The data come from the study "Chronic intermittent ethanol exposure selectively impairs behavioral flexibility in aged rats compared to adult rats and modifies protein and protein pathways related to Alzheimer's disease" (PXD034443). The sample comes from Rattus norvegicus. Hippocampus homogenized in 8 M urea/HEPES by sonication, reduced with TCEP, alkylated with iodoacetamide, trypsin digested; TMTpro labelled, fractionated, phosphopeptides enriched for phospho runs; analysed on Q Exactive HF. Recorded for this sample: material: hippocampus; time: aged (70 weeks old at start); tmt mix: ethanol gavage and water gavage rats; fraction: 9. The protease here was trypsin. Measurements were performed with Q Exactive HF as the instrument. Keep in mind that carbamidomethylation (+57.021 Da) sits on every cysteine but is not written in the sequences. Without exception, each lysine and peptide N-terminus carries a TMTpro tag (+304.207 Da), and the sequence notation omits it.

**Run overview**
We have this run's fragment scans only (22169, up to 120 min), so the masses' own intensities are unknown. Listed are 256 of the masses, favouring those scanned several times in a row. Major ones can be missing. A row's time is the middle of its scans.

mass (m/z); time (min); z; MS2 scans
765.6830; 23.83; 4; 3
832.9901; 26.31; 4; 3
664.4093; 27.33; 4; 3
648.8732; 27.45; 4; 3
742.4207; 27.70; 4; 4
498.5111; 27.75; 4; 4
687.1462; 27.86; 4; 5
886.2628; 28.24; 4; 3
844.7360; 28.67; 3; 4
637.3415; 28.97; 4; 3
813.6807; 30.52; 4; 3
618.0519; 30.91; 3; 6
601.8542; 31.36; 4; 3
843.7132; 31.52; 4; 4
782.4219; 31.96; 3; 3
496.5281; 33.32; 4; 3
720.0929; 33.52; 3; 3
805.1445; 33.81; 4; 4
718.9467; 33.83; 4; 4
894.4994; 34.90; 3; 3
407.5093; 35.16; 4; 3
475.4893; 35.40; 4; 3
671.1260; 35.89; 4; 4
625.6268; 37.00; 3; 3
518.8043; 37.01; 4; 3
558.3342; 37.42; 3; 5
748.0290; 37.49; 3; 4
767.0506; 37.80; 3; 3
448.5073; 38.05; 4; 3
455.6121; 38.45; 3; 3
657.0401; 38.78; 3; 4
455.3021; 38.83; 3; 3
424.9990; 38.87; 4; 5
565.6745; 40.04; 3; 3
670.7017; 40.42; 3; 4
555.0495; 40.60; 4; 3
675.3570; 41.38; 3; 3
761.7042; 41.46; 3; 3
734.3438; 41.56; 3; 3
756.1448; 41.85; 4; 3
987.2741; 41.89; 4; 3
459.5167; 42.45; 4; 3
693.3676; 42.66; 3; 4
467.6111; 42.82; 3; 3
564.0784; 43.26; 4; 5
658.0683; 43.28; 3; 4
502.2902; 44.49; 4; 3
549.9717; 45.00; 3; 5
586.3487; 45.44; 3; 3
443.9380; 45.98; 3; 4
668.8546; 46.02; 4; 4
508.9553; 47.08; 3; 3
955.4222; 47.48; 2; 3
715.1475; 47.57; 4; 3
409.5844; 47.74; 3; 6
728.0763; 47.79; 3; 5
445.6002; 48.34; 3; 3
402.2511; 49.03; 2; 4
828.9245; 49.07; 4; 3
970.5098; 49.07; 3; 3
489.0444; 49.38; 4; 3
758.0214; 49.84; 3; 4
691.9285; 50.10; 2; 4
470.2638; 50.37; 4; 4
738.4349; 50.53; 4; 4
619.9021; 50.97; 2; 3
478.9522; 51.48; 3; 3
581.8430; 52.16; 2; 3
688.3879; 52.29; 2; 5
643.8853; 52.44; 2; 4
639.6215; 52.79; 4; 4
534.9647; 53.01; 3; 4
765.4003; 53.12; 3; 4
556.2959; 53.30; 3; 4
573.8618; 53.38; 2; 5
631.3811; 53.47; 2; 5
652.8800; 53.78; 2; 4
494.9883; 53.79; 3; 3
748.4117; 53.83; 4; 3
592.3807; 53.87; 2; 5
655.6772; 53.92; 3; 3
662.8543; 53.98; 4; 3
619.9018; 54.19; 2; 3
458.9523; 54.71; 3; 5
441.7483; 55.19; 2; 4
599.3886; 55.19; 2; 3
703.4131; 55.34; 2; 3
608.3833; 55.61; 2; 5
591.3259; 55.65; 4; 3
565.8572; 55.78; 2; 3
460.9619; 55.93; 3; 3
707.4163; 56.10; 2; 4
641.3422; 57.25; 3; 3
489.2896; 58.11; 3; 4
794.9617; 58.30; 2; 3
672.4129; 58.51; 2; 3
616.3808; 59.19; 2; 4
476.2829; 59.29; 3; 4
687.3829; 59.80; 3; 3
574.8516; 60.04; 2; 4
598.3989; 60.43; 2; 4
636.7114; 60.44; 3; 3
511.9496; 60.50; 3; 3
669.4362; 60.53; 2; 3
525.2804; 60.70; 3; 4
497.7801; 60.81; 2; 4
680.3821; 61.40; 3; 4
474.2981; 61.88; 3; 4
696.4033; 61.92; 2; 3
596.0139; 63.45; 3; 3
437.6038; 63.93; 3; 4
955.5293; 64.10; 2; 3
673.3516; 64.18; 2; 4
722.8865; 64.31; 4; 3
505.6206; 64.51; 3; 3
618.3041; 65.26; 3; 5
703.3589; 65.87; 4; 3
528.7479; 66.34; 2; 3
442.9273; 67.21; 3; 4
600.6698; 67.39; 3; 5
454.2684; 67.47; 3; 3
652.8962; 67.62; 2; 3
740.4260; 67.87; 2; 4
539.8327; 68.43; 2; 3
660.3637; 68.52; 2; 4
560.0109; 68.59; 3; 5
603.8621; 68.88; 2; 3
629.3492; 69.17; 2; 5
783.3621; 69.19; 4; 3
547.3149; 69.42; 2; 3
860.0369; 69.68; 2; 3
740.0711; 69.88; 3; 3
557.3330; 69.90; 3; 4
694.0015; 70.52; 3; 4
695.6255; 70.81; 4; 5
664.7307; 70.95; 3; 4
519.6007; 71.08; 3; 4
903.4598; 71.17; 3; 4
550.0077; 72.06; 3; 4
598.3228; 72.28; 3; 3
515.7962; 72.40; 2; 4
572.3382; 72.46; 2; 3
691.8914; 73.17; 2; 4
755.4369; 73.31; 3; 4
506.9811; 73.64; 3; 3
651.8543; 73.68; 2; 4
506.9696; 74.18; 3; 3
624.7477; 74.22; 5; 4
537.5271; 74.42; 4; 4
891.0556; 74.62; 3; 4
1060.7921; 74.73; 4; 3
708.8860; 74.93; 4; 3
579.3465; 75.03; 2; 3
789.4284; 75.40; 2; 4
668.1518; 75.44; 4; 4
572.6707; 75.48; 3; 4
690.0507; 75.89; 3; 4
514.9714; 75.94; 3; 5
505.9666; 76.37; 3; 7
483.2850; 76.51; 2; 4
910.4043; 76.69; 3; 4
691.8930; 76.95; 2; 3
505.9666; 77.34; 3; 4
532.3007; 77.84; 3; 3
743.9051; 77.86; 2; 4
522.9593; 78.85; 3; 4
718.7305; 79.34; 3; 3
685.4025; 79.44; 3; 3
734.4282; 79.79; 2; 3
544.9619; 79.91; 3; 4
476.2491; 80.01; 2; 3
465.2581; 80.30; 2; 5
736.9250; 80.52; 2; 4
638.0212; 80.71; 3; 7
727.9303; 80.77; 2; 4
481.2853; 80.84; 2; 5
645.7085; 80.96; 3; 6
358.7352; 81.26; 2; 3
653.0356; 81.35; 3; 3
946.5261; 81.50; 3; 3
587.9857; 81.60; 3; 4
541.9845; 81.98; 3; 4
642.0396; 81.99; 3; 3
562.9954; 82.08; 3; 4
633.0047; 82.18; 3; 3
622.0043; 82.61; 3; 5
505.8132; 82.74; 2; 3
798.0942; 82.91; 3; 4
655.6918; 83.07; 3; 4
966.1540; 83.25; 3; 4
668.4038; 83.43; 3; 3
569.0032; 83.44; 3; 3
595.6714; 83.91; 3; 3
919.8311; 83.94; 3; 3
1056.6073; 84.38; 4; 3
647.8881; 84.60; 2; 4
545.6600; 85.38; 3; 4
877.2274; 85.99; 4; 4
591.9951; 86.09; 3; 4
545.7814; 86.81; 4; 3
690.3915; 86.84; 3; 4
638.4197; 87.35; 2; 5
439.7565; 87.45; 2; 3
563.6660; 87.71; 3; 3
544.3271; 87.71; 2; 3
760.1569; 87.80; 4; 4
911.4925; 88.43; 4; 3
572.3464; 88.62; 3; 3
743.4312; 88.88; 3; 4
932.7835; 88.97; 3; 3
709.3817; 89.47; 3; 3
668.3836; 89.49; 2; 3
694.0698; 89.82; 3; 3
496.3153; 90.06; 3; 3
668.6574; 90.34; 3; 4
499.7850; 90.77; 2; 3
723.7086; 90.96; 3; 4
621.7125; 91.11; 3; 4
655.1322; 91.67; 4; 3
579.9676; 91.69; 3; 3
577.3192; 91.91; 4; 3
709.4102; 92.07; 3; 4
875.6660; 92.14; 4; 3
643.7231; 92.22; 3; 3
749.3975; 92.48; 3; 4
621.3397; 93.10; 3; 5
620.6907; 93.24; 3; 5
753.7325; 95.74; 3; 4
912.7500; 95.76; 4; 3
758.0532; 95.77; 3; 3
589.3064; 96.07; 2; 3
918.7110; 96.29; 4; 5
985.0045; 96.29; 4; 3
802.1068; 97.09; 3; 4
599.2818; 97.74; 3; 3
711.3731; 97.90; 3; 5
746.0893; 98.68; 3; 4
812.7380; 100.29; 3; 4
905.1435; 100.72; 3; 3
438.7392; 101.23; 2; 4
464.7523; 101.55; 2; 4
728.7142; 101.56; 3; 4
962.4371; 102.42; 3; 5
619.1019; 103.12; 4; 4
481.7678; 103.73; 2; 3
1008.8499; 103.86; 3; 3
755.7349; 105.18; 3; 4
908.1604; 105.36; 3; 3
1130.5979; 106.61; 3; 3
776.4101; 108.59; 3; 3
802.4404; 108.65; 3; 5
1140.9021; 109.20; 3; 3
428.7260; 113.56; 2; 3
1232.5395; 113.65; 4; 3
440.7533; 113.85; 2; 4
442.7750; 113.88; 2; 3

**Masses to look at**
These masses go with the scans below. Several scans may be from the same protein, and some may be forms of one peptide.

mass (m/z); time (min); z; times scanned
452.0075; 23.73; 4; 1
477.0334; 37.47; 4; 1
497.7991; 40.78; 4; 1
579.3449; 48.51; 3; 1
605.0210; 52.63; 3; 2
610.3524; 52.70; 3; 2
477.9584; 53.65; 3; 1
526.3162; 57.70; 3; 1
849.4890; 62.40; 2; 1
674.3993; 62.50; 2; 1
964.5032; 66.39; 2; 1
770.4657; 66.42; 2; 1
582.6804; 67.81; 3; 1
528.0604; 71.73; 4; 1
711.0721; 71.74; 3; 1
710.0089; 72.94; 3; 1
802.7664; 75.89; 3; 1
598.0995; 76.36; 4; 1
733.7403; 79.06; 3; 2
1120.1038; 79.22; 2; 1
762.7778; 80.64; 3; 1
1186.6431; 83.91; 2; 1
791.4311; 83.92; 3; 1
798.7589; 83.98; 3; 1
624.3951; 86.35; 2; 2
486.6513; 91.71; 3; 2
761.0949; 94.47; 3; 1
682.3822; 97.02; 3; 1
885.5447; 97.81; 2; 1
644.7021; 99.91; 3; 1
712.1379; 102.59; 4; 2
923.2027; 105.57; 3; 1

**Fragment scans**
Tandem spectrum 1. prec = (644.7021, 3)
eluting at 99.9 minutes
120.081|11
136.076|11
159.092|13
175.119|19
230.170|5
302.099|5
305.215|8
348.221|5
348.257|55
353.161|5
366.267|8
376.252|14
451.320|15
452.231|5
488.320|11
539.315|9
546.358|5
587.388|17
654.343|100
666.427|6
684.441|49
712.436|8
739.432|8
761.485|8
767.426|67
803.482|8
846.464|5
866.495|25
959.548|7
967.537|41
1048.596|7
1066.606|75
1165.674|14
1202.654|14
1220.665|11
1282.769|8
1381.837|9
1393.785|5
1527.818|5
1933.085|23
Best candidate: AYDLVVD(-h2o)WPVTLVR
Conf.: high
Ions assigned:
mz,ion
136.076,immonium Y
159.092,immonium W
175.119,y1
305.215,tag ion
348.257,a1
376.252,b1
488.320,y4
539.315,b2
587.388,y5
654.343,b3
666.427,y6-H2O
684.441,y6
739.432,a4
767.426,b4
866.495,b5
967.537,y8
1048.596,y9-H2O
1066.606,y9
1165.674,y10
1393.785,y12
1527.818,b11-H2O

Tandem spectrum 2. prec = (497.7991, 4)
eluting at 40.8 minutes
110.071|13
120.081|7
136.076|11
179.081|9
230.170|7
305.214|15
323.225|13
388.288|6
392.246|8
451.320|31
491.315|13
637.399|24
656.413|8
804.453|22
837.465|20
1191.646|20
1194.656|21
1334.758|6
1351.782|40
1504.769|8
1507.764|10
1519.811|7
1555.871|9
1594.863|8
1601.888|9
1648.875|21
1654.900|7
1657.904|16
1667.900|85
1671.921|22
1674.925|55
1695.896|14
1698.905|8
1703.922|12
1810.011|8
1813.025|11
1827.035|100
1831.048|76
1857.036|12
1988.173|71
Best candidate: IRDDKDWK
Conf.: high
Ions assigned:
mz,ion
305.214,tag ion
451.320,y1
637.399,y2
804.453,b4
1334.758,b6-NH3
1351.782,b6
1988.173,prec

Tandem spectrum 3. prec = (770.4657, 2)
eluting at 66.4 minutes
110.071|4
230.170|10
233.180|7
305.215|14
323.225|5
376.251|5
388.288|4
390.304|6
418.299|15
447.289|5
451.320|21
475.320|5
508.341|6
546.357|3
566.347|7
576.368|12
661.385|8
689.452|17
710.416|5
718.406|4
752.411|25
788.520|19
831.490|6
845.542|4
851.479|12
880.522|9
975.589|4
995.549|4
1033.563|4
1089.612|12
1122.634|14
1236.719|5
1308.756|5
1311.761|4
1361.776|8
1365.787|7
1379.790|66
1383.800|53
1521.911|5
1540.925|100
Best candidate: LGTLVGEDK
Conf.: very high
Ions assigned:
mz,ion
305.215,tag ion
390.304,a1
418.299,b1
451.320,y1
475.320,b2
566.347,y2
576.368,b3
689.452,b4
752.411,y4
788.520,b5
845.542,b6
851.479,y5
1089.612,b8
1122.634,y8

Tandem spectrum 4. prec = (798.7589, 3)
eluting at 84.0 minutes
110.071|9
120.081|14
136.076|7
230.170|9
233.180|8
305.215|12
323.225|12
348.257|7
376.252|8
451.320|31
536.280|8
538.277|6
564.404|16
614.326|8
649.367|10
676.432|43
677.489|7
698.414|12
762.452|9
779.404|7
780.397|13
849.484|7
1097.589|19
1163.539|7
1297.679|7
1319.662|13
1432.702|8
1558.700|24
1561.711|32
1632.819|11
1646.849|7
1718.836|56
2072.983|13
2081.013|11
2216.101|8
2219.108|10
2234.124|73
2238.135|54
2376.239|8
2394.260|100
Best candidate: ACLISLGYDIGNDPQK with a sodium ion in place of a proton (+21.982 Da) (unlocalised)
Conf.: high
Ions assigned:
mz,ion
136.076,immonium Y
305.215,tag ion
348.257,a1
376.252,b1
451.320,y1
536.280,b2
649.367,b3
676.432,y3
762.452,b4
849.484,b5
1319.662,b9
1432.702,y10
1632.819,y12
1718.836,b13
2394.260,prec

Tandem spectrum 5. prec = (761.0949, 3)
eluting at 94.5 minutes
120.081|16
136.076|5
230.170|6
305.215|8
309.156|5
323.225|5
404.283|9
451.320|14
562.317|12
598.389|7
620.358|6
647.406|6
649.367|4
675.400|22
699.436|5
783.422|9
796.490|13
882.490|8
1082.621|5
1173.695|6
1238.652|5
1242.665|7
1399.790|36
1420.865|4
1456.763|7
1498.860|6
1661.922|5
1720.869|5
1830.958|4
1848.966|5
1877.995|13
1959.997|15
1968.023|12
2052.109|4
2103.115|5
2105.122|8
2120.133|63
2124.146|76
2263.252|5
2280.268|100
Best candidate: VSEYVPEIVNFVQK with a sodium ion in place of a proton (+21.982 Da) (unlocalised)
Conf.: low
Ions assigned:
mz,ion
120.081,immonium F
136.076,immonium Y
305.215,tag ion
404.283,b1
451.320,y1
620.358,b3
783.422,b4
882.490,b5
1399.790,y9
1456.763,b10
1498.860,y10
1661.922,y11
1830.958,b13
1877.995,y13

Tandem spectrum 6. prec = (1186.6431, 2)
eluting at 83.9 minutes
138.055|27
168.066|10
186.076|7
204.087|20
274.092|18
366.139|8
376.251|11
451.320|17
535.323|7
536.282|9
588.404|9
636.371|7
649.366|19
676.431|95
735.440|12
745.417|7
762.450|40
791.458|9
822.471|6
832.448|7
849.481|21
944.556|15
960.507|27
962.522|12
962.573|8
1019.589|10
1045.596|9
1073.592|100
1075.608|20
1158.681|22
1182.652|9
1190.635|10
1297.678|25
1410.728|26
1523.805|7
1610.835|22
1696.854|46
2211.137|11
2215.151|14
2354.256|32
Relative to scan 4, the neutral mass is about 21.98 Da lighter. The peaks in common include scan 4's b1, b2, b3, b4, b5, y1 and y3. Shifted by that mass: scan 4's b9 to 1297.678, b13 to 1696.854, y10 to 1410.728, y12 to 1610.835.
Best candidate: ACLISLGYDIGNDPQK
Conf.: very high
Ions assigned:
mz,ion
376.251,b1
451.320,y1
536.282,b2
649.366,b3
676.431,y3
762.450,b4
791.458,y4
849.481,b5
944.556,b6-H2O
962.522,y6
962.573,b6
1019.589,b7
1075.608,y7
1182.652,b8
1190.635,y8
1297.678,b9
1410.728,y10
1523.805,y11
1610.835,y12
1696.854,b13

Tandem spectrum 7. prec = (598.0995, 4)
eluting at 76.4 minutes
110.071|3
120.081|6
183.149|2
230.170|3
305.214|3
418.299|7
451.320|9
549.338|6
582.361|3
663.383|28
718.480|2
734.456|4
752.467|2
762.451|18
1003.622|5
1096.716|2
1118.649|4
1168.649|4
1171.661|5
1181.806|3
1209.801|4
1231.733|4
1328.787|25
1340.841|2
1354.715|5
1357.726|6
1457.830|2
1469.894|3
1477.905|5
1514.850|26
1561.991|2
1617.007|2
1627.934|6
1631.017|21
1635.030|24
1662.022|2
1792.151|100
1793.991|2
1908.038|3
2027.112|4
Best candidate: IMNVIGEPIDERGPIK
Conf.: very high
Ions assigned:
mz,ion
305.214,tag ion
418.299,b1
451.320,y1
549.338,b2
663.383,b3
718.480,y4
734.456,a4
762.451,b4
1003.622,y6
1118.649,y7
1231.733,y8
1328.787,y9
1457.830,y10
1514.850,y11
1627.934,y12

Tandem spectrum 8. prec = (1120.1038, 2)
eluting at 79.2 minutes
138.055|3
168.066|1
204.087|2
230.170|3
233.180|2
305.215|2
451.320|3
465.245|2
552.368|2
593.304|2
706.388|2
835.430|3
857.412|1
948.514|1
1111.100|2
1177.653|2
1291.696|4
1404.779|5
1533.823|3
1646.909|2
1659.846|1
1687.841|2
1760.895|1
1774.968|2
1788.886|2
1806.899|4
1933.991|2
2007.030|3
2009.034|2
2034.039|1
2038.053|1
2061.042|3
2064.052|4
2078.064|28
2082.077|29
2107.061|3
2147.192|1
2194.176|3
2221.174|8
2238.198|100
Best candidate: no peptide assigned

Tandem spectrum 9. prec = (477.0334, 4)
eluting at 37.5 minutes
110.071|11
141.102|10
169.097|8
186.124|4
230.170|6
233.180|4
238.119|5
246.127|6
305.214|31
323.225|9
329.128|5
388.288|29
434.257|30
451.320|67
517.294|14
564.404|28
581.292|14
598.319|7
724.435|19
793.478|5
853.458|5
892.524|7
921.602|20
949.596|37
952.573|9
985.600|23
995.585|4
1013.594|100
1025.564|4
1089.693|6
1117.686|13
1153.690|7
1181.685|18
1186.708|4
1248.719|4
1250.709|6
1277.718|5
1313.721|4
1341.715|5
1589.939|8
Best candidate: EM(ox)KPACIK
Conf.: very high
Ions assigned:
mz,ion
141.102,internal-PA-CO
169.097,internal-PA
305.214,tag ion
329.128,internal-PAC
434.257,b1
451.320,y1
517.294,b2-CH4SO
564.404,y2
581.292,b2
724.435,y3
892.524,y5
949.596,b3-CH4SO
985.600,a3
995.585,b3-H2O
1013.594,b3
1117.686,b5-CH4SO
1153.690,a5
1181.685,b5
1277.718,b6-CH4SO
1313.721,a6
1341.715,b6

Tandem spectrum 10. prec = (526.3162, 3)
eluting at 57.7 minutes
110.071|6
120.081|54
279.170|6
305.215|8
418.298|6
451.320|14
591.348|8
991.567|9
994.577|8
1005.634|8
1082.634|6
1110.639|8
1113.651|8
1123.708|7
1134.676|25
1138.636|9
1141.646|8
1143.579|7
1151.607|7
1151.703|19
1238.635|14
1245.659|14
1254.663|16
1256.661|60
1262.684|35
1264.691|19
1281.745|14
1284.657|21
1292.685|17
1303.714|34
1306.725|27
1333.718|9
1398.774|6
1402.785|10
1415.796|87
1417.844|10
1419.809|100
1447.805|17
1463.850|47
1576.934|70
Best candidate: RKEEFFI
Conf.: high
Ions assigned:
mz,ion
120.081,immonium F
279.170,y2
305.215,tag ion
1005.634,b3-NH3
1123.708,a4
1134.676,b4-NH3
1151.703,b4
1281.745,b5-NH3
1576.934,prec

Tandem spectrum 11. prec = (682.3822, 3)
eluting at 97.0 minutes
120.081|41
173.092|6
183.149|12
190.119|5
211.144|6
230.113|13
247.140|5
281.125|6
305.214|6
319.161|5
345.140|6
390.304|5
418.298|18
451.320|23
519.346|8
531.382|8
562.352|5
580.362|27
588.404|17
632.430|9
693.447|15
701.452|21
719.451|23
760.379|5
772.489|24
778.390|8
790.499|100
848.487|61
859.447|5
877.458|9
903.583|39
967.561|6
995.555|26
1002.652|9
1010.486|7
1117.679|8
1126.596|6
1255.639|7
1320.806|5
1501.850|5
Best candidate: ILGMEFMEPLEK
Conf.: very high
Ions assigned:
mz,ion
120.081,immonium F
183.149,internal-PL-CO
211.144,internal-PL
305.214,tag ion
390.304,a1
418.298,b1
451.320,y1
531.382,b2
562.352,y2-H2O
580.362,y2
588.404,b3
693.447,y3
719.451,b4
772.489,y4-H2O
790.499,y4
848.487,b5
967.561,a6
995.555,b6
1126.596,b7
1255.639,b8

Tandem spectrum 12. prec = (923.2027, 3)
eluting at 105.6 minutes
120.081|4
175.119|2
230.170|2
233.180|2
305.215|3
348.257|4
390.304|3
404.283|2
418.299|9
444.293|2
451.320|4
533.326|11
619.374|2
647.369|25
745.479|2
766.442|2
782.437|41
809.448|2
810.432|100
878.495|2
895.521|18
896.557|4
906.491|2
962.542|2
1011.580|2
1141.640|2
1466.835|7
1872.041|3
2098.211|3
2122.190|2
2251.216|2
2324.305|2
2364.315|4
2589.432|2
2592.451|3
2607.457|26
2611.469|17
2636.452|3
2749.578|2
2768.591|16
Best candidate: VLEVLQLSDALRDDILPELGVR
Conf.: high
Ions assigned:
mz,ion
175.119,y1
305.215,tag ion
404.283,b1
444.293,y4
745.479,b4
766.442,y7-NH3
896.557,y8
1011.580,y9
1466.835,y13
1872.041,b14
2098.211,b16
2122.190,y19
2251.216,y20
2324.305,b18
2364.315,y21

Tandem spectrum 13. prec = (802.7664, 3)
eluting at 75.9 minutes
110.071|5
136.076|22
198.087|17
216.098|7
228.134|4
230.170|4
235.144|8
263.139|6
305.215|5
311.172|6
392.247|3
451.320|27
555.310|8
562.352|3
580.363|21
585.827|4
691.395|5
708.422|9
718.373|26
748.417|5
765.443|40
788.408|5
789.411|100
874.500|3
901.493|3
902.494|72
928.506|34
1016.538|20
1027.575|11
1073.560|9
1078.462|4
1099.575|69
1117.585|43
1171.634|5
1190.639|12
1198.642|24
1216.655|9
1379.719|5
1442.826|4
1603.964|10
Best candidate: SYYAINTVYVYGQEK
Conf.: very high
Ions assigned:
mz,ion
136.076,immonium Y
198.087,internal-NT-H2O
216.098,internal-NT
228.134,internal-IN
235.144,internal-VY-CO
263.139,internal-VY
305.215,tag ion
392.247,b1
451.320,y1
555.310,b2
562.352,y2-H2O
580.363,y2
691.395,y3-NH3
708.422,y3
718.373,b3
748.417,y4-NH3
765.443,y4
789.411,b4
874.500,a5
902.494,b5
928.506,y5
1016.538,b6
1027.575,y6
1099.575,b7-H2O
1117.585,b7
1190.639,y7
1198.642,b8-H2O
1216.655,b8
1379.719,b9

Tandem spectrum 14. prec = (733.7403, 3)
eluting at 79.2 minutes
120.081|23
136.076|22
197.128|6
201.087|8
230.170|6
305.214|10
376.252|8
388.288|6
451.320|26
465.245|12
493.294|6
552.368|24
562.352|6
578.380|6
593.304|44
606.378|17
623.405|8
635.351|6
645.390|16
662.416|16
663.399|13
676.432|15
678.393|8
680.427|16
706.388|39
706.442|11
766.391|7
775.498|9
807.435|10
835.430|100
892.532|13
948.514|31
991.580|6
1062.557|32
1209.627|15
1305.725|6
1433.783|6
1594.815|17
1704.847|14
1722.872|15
Best candidate: CQLEINFNT(-h2o)LQTK
Conf.: low
Ions assigned:
mz,ion
120.081,immonium F
197.128,internal-T(-h2o)L
305.214,tag ion
451.320,y1
465.245,b1
552.368,y2
593.304,b2
662.416,y3-H2O
663.399,y3-NH3
678.393,a3
680.427,y3
706.388,b3
775.498,y4-H2O
807.435,a4
835.430,b4
948.514,b5
1062.557,b6
1209.627,b7

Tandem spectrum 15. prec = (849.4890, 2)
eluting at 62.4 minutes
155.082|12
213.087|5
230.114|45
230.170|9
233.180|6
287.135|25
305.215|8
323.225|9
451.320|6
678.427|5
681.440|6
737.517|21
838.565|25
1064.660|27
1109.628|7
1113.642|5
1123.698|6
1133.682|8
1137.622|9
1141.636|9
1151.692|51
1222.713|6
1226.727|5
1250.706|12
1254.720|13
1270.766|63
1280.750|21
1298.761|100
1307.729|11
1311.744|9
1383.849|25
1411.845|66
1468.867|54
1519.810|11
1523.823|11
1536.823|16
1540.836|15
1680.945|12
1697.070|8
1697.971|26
Best candidate: KTPESFLGPN
Conf.: very high
Ions assigned:
mz,ion
155.082,internal-GP
213.087,y2-NH3
230.114,y2
287.135,y3
305.215,tag ion
737.517,b1
838.565,b2
1064.660,b4
1123.698,a5
1133.682,b5-H2O
1151.692,b5
1270.766,a6
1280.750,b6-H2O
1298.761,b6
1383.849,a7
1411.845,b7
1468.867,b8
1697.971,prec

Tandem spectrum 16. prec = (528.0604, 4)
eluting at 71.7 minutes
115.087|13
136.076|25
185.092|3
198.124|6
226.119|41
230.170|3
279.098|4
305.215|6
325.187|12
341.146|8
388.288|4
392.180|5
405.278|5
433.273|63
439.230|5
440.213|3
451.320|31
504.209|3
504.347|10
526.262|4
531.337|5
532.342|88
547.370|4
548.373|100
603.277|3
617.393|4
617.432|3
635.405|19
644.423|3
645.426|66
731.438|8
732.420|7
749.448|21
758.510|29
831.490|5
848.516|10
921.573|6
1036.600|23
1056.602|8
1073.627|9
Best candidate: QVLLYDPQVNSPK
Conf.: very high
Ions assigned:
mz,ion
136.076,immonium Y
185.092,internal-SP
198.124,internal-PQ-CO
226.119,internal-PQ
279.098,internal-YD
305.215,tag ion
325.187,internal-PQV
341.146,internal-DPQ
392.180,internal-LYD
405.278,a1
433.273,b1
439.230,internal-PQVN
440.213,internal-DPQV
451.320,y1
504.209,internal-YDPQ
504.347,a2
526.262,internal-PQVNS
532.342,b2
548.373,y2
617.393,y3-H2O
617.432,a3
635.405,y3
645.426,b3
731.438,y4-H2O
732.420,y4-NH3
749.448,y4
758.510,b4
831.490,y5-NH3
848.516,y5
921.573,b5
1036.600,b6
1056.602,y7-NH3
1073.627,y7

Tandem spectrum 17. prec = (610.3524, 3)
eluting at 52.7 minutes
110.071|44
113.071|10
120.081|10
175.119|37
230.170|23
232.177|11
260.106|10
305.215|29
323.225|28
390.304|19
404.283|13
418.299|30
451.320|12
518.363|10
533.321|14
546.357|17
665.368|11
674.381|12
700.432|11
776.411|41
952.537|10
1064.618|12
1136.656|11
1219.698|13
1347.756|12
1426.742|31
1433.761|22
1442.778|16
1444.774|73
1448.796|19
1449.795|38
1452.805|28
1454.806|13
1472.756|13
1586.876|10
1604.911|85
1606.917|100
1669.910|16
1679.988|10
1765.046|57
Best candidate: LQM(ox)AIEESKR
Conf.: very high
Ions assigned:
mz,ion
175.119,y1
305.215,tag ion
390.304,a1
418.299,b1
518.363,a2
546.357,b2
700.432,b4-CH4SO
952.537,y5
1136.656,y7
1219.698,y8-CH4SO
1347.756,y9-CH4SO

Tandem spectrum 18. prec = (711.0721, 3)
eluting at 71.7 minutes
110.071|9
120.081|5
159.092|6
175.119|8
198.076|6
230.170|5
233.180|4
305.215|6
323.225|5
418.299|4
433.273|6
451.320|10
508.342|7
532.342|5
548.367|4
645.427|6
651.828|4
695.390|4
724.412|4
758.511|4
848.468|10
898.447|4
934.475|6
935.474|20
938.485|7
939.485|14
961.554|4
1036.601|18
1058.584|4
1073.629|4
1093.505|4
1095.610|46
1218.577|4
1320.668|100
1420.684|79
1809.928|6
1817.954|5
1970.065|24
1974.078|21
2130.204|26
Best candidate: QVLLYDPQVNSPK + a sodium ion in place of a proton (+21.982 Da) (site open)
Conf.: low
Ions assigned:
mz,ion
305.215,tag ion
433.273,b1
451.320,y1
532.342,b2
645.427,b3
758.511,b4
1058.584,b6
1073.629,y7

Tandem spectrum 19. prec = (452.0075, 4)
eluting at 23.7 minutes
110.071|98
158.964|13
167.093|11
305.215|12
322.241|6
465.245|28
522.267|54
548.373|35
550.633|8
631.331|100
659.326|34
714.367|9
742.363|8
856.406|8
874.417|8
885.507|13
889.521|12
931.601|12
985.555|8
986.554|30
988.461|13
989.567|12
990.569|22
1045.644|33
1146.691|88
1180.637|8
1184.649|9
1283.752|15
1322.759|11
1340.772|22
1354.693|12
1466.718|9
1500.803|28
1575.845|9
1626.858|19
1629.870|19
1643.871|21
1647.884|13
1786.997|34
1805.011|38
Best candidate: CGHTNNLRPK
Conf.: very high
Ions assigned:
mz,ion
110.071,immonium H
305.215,tag ion
465.245,b1
522.267,b2
548.373,y2
631.331,a3
659.326,b3
742.363,b4-H2O
856.406,b5-H2O
874.417,b5
931.601,y5
988.461,b6
1045.644,y6
1146.691,y7
1283.752,y8
1322.759,y9-H2O
1340.772,y9
1354.693,b9
1805.011,prec

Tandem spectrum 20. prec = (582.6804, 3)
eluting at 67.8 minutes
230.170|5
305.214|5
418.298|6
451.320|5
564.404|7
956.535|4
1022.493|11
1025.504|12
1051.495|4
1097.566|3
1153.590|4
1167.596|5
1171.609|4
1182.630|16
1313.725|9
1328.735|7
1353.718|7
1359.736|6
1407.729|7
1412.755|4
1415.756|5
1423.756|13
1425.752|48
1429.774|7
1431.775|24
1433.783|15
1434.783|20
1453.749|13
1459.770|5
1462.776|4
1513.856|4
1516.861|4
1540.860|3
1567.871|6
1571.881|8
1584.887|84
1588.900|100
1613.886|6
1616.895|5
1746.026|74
Best candidate: LARM(ox)FQDIK
Conf.: high
Ions assigned:
mz,ion
305.214,tag ion
418.298,b1
451.320,y1
564.404,y2
1182.630,b7
1328.735,y8
1746.026,prec

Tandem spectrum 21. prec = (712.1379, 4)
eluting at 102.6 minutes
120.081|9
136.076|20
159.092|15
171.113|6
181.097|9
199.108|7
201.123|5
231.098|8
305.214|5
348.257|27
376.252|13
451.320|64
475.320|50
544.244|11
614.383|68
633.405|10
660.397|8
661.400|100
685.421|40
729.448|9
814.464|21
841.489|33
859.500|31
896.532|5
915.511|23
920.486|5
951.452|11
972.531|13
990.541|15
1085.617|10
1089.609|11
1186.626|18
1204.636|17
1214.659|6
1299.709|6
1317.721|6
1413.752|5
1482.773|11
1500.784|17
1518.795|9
Best candidate: AVWPTMVDINSLEGLTEAYK
Conf.: very high
Ions assigned:
mz,ion
136.076,immonium Y
159.092,immonium W
171.113,internal-GL
181.097,internal-PT-H2O
199.108,internal-PT
201.123,internal-SL
231.098,internal-TE
305.214,tag ion
348.257,a1
376.252,b1
451.320,y1
475.320,b2
544.244,internal-PTMVD
614.383,y2
633.405,a3
661.400,b3
685.421,y3
814.464,y4
841.489,b5-H2O
859.500,b5
915.511,y5
972.531,b6-H2O
990.541,b6
1085.617,y7
1089.609,b7
1186.626,b8-H2O
1204.636,b8
1214.659,y8
1299.709,b9-H2O
1317.721,b9
1413.752,b10-H2O
1500.784,b11-H2O
1518.795,b11

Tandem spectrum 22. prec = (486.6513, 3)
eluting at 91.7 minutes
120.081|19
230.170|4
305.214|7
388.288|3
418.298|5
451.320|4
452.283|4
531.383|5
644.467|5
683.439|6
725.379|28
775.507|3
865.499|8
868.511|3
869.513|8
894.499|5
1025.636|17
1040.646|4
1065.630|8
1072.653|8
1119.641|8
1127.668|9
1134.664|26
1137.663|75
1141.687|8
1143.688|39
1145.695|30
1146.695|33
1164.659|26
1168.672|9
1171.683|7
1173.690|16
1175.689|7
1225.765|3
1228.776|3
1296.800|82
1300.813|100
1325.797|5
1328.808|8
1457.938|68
Best candidate: no confident match

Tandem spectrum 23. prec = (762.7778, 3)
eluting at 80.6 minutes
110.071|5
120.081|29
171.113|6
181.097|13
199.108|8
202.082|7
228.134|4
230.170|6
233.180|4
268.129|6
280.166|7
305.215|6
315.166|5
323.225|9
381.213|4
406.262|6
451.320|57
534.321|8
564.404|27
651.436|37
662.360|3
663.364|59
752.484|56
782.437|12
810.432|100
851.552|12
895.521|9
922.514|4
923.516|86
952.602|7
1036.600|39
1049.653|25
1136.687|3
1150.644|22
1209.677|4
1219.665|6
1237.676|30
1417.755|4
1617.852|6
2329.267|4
Best candidate: TQEFILNSPTVTSIK
Conf.: very high
Ions assigned:
mz,ion
120.081,immonium F
171.113,internal-PT-CO
181.097,internal-PT-H2O
199.108,internal-PT
202.082,internal-NS
228.134,internal-LN
305.215,tag ion
315.166,internal-LNS
406.262,b1
451.320,y1
534.321,b2
564.404,y2
651.436,y3
663.364,b3
752.484,y4
782.437,a4
810.432,b4
851.552,y5
895.521,a5
923.516,b5
952.602,y6
1036.600,b6
1049.653,y7
1136.687,y8
1150.644,b7
1209.677,a8
1219.665,b8-H2O
1237.676,b8
1417.755,b10-H2O

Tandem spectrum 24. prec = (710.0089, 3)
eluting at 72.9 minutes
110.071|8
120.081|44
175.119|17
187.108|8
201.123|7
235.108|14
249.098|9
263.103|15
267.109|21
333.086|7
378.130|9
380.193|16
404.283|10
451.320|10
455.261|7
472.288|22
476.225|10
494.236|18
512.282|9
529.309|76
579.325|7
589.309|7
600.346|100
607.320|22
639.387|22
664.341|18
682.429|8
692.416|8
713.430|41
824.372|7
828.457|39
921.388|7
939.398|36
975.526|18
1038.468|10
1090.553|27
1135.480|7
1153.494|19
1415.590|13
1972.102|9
Best candidate: no peptide assigned

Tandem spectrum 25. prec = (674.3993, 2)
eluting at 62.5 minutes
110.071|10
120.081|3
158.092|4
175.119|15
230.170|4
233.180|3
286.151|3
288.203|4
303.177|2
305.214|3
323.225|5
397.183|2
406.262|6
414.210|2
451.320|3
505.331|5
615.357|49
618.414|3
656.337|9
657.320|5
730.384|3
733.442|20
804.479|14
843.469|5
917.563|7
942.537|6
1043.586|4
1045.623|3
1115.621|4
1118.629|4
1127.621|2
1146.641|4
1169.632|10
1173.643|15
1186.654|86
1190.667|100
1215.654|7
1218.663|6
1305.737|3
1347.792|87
Best candidate: TVLDALQQR
Conf.: very high
Ions assigned:
mz,ion
158.092,y1-NH3
175.119,y1
286.151,y2-NH3
303.177,y2
305.214,tag ion
406.262,b1
414.210,y3-NH3
505.331,b2
615.357,y5
618.414,b3
730.384,y6
733.442,b4
804.479,b5
843.469,y7
917.563,b6
942.537,y8
1045.623,b7
1347.792,prec

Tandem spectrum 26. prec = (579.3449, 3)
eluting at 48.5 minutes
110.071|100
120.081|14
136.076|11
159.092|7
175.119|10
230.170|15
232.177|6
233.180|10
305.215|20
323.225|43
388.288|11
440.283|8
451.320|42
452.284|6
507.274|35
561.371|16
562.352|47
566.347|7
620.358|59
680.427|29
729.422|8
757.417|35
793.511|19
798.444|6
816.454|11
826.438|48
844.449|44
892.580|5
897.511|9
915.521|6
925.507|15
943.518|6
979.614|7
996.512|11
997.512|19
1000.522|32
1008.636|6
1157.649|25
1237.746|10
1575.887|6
Best candidate: SDLHSVLTQK
Conf.: very high
Ions assigned:
mz,ion
110.071,immonium H
305.215,tag ion
451.320,y1
507.274,b2
561.371,y2-H2O
562.352,y2-NH3
620.358,b3
680.427,y3
729.422,a4
757.417,b4
793.511,y4
816.454,a5
826.438,b5-H2O
844.449,b5
892.580,y5
915.521,a6
925.507,b6-H2O
943.518,b6
979.614,y6
1157.649,b8

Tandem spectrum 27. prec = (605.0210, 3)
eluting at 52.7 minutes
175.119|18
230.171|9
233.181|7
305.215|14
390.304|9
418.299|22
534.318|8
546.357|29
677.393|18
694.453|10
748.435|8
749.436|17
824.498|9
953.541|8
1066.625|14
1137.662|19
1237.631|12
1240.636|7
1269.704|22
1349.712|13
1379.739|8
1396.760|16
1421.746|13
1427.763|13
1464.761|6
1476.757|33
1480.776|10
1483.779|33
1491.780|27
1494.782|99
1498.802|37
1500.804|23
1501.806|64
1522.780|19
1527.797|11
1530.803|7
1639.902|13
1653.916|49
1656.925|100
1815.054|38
Compared with scan 17, this peptide measures about 15.99 Da lighter. Shared peaks include scan 17's b1, b2 and y1.
Best candidate: LQMAIEESKR
Conf.: high
Ions assigned:
mz,ion
175.119,y1
305.215,tag ion
390.304,a1
418.299,b1
546.357,b2
677.393,b3
694.453,y3
748.435,b4

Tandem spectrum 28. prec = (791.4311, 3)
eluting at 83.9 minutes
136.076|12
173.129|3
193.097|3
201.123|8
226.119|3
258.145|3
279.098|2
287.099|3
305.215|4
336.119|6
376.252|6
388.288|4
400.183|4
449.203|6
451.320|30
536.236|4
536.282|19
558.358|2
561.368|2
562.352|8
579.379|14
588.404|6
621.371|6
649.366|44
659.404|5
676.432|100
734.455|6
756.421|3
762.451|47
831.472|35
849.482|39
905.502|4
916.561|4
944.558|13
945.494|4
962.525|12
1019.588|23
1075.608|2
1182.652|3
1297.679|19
The same neutral mass as scan 6, at another charge and at about the same time. The peaks in common include that scan's b5, b7, b8, b9, y1, y3, y6 and y7.
Best candidate: ACLISLGYDIGNDPQK
Conf.: very high
Ions assigned:
mz,ion
136.076,immonium Y
173.129,internal-IS-CO
201.123,internal-IS
226.119,internal-PQ
258.145,internal-SLG
279.098,internal-YD
287.099,internal-GND
305.215,tag ion
336.119,internal-GYD
376.252,b1
400.183,internal-DIGN
449.203,internal-LGYD
451.320,y1
536.282,b2
561.368,y2-H2O
562.352,y2-NH3
579.379,y2
621.371,a3
649.366,b3
659.404,y3-NH3
676.432,y3
734.455,a4
762.451,b4
831.472,b5-H2O
849.482,b5
905.502,y5
944.558,b6-H2O
945.494,y6-NH3
962.525,y6
1019.588,b7
1075.608,y7
1182.652,b8
1297.679,b9

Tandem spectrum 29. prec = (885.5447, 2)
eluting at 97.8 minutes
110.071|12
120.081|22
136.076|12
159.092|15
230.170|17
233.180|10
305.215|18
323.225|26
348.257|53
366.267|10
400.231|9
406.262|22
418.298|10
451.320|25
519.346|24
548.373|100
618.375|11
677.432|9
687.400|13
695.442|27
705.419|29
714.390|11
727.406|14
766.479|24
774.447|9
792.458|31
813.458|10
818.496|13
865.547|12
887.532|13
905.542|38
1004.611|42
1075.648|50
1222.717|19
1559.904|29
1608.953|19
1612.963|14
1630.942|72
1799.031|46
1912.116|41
Best candidate: TLWSLVAFPK
Conf.: very high
Ions assigned:
mz,ion
120.081,immonium F
159.092,immonium W
305.215,tag ion
406.262,b1
451.320,y1
519.346,b2
548.373,y2
677.432,a3
695.442,y3
705.419,b3
766.479,y4
774.447,b4-H2O
792.458,b4
865.547,y5
887.532,b5-H2O
905.542,b5
1004.611,b6
1075.648,b7
1222.717,b8

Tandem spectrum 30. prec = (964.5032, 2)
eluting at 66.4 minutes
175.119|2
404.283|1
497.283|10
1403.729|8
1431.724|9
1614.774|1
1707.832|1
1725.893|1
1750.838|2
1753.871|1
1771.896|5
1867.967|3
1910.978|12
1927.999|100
Best candidate: VALVYGQMNEPPGAR plus a sodium ion in place of a proton (+21.982 Da), site not determined
Conf.: low
Ions assigned:
mz,ion
175.119,y1
404.283,b1
497.283,y5
1403.729,a10
1431.724,b10
1927.999,prec

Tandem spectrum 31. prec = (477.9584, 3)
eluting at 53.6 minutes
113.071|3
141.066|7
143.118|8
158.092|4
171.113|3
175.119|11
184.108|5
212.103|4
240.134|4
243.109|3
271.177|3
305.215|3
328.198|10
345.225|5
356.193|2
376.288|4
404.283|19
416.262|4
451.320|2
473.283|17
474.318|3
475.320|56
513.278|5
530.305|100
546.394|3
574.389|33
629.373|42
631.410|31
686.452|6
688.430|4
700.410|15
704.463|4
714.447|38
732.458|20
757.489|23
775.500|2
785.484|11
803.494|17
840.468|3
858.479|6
Best candidate: VAVGTAVGGAGLR
Conf.: very high
Ions assigned:
mz,ion
143.118,internal-AV-CO
158.092,y1-NH3
171.113,internal-AV
175.119,y1
243.109,internal-GGAG
271.177,y2-NH3
305.215,tag ion
328.198,y3-NH3
345.225,y3
376.288,a1
404.283,b1
416.262,y4
473.283,y5
475.320,b2
513.278,y6-NH3
530.305,y6
546.394,a3
574.389,b3
629.373,y7
631.410,b4
700.410,y8
704.463,a5
714.447,b5-H2O
732.458,b5
775.500,a6
785.484,b6-H2O
803.494,b6
840.468,y10-H2O
858.479,y10

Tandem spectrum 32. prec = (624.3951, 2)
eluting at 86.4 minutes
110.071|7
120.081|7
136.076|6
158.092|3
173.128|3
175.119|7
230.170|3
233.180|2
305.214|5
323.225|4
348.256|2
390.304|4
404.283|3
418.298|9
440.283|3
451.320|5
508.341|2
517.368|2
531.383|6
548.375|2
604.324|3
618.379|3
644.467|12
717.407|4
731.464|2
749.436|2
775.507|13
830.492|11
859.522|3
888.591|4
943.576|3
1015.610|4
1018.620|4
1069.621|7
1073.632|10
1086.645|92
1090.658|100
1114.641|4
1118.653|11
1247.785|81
Best candidate: ILLMLQGR
Conf.: very high
Ions assigned:
mz,ion
158.092,y1-NH3
175.119,y1
305.214,tag ion
390.304,a1
418.298,b1
531.383,b2
604.324,y5
644.467,b3
717.407,y6
775.507,b4
830.492,y7
888.591,b5
1247.785,prec

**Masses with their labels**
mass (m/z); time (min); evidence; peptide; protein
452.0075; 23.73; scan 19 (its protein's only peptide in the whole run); CGHTNNLRPK; Uba52 (rests on one peptide)
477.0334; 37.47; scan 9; EM(ox)KPACIK; Rhot1
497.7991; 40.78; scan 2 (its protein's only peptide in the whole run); IRDDKDWK; Lig3 (rests on one peptide)
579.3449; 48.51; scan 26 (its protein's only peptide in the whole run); SDLHSVLTQK; Atg16l1 (rests on one peptide)
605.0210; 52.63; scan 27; LQMAIEESKR; Epn1
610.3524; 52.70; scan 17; LQM(ox)AIEESKR; Epn1
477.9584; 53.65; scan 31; VAVGTAVGGAGLR; Syt5
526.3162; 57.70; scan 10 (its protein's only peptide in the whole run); RKEEFFI; Cadm4 (rests on one peptide)
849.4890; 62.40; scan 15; KTPESFLGPN; Epn1 (or a close relative)
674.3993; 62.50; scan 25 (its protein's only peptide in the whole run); TVLDALQQR; Cc2d1b (rests on one peptide)
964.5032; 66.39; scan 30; VALVYGQMNEPPGAR with a sodium ion in place of a proton (+21.982 Da); the site is not settled (only a guess); Atp5f1b, if the peptide is right
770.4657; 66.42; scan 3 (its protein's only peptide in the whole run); LGTLVGEDK; Ndufa12 (rests on one peptide)
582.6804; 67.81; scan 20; LARM(ox)FQDIK; Cul5
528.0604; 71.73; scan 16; QVLLYDPQVNSPK; Cul5
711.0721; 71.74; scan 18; QVLLYDPQVNSPK and a sodium ion in place of a proton (+21.982 Da), position not fixed by the fragments (only a guess); Cul5, if the peptide is right
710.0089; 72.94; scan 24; unlabelled; -
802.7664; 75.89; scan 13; SYYAINTVYVYGQEK; Rhot1
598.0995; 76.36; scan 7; IMNVIGEPIDERGPIK; Atp5f1b
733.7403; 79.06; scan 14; CQLEINFNT(-h2o)LQTK (uncertain); Actn1 (or a close relative), if the peptide is right
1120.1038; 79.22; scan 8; unlabelled; -
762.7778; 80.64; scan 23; TQEFILNSPTVTSIK; Acox1
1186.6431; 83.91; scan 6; ACLISLGYDIGNDPQK; a variant or close relative of Actn1
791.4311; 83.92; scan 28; ACLISLGYDIGNDPQK; a variant or close relative of Actn1
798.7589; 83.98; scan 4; ACLISLGYDIGNDPQK with a sodium ion in place of a proton (+21.982 Da); the site is not settled; a variant or close relative of Actn1
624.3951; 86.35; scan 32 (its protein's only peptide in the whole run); ILLMLQGR; Epg5 (rests on one peptide)
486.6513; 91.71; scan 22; unlabelled; -
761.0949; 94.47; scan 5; VSEYVPEIVNFVQK and a sodium ion in place of a proton (+21.982 Da), position not fixed by the fragments (only a guess); Cars1, if the peptide is right
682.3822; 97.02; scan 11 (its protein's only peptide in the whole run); ILGMEFMEPLEK; Tmem67 (rests on one peptide)
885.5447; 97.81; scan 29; TLWSLVAFPK; Cul5
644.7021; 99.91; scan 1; AYDLVVD(-h2o)WPVTLVR; Ndufb10
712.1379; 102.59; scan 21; AVWPTMVDINSLEGLTEAYK; Acox1
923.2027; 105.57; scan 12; VLEVLQLSDALRDDILPELGVR; Cars1

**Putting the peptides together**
- Scans 9 and 13: 2 peptides of Mitochondrial Rho GTPase (Rhot1, A1L1L6). These scans cover residues 193-200 and 468-482 of its 631 residues.
- Scans 15, 17 and 27: 2 peptides of Epsin-1 (Epn1, O88339). These scans cover residues 238-247 and 468-477 of its 575 residues. 1 of the peptides could also come from a close relative.
- Scans 16, 20 and 29: 3 peptides of Cullin-5 (Cul5, Q9JJ31). These scans cover residues 493-501, 633-642 and 646-658 of its 780 residues. Scan 18 may belong here too.
- Scans 21 and 23: 2 peptides of Peroxisomal acyl-coenzyme A oxidase 1 (Acox1, P07872). These scans cover residues 160-174 and 469-488 of its 661 residues.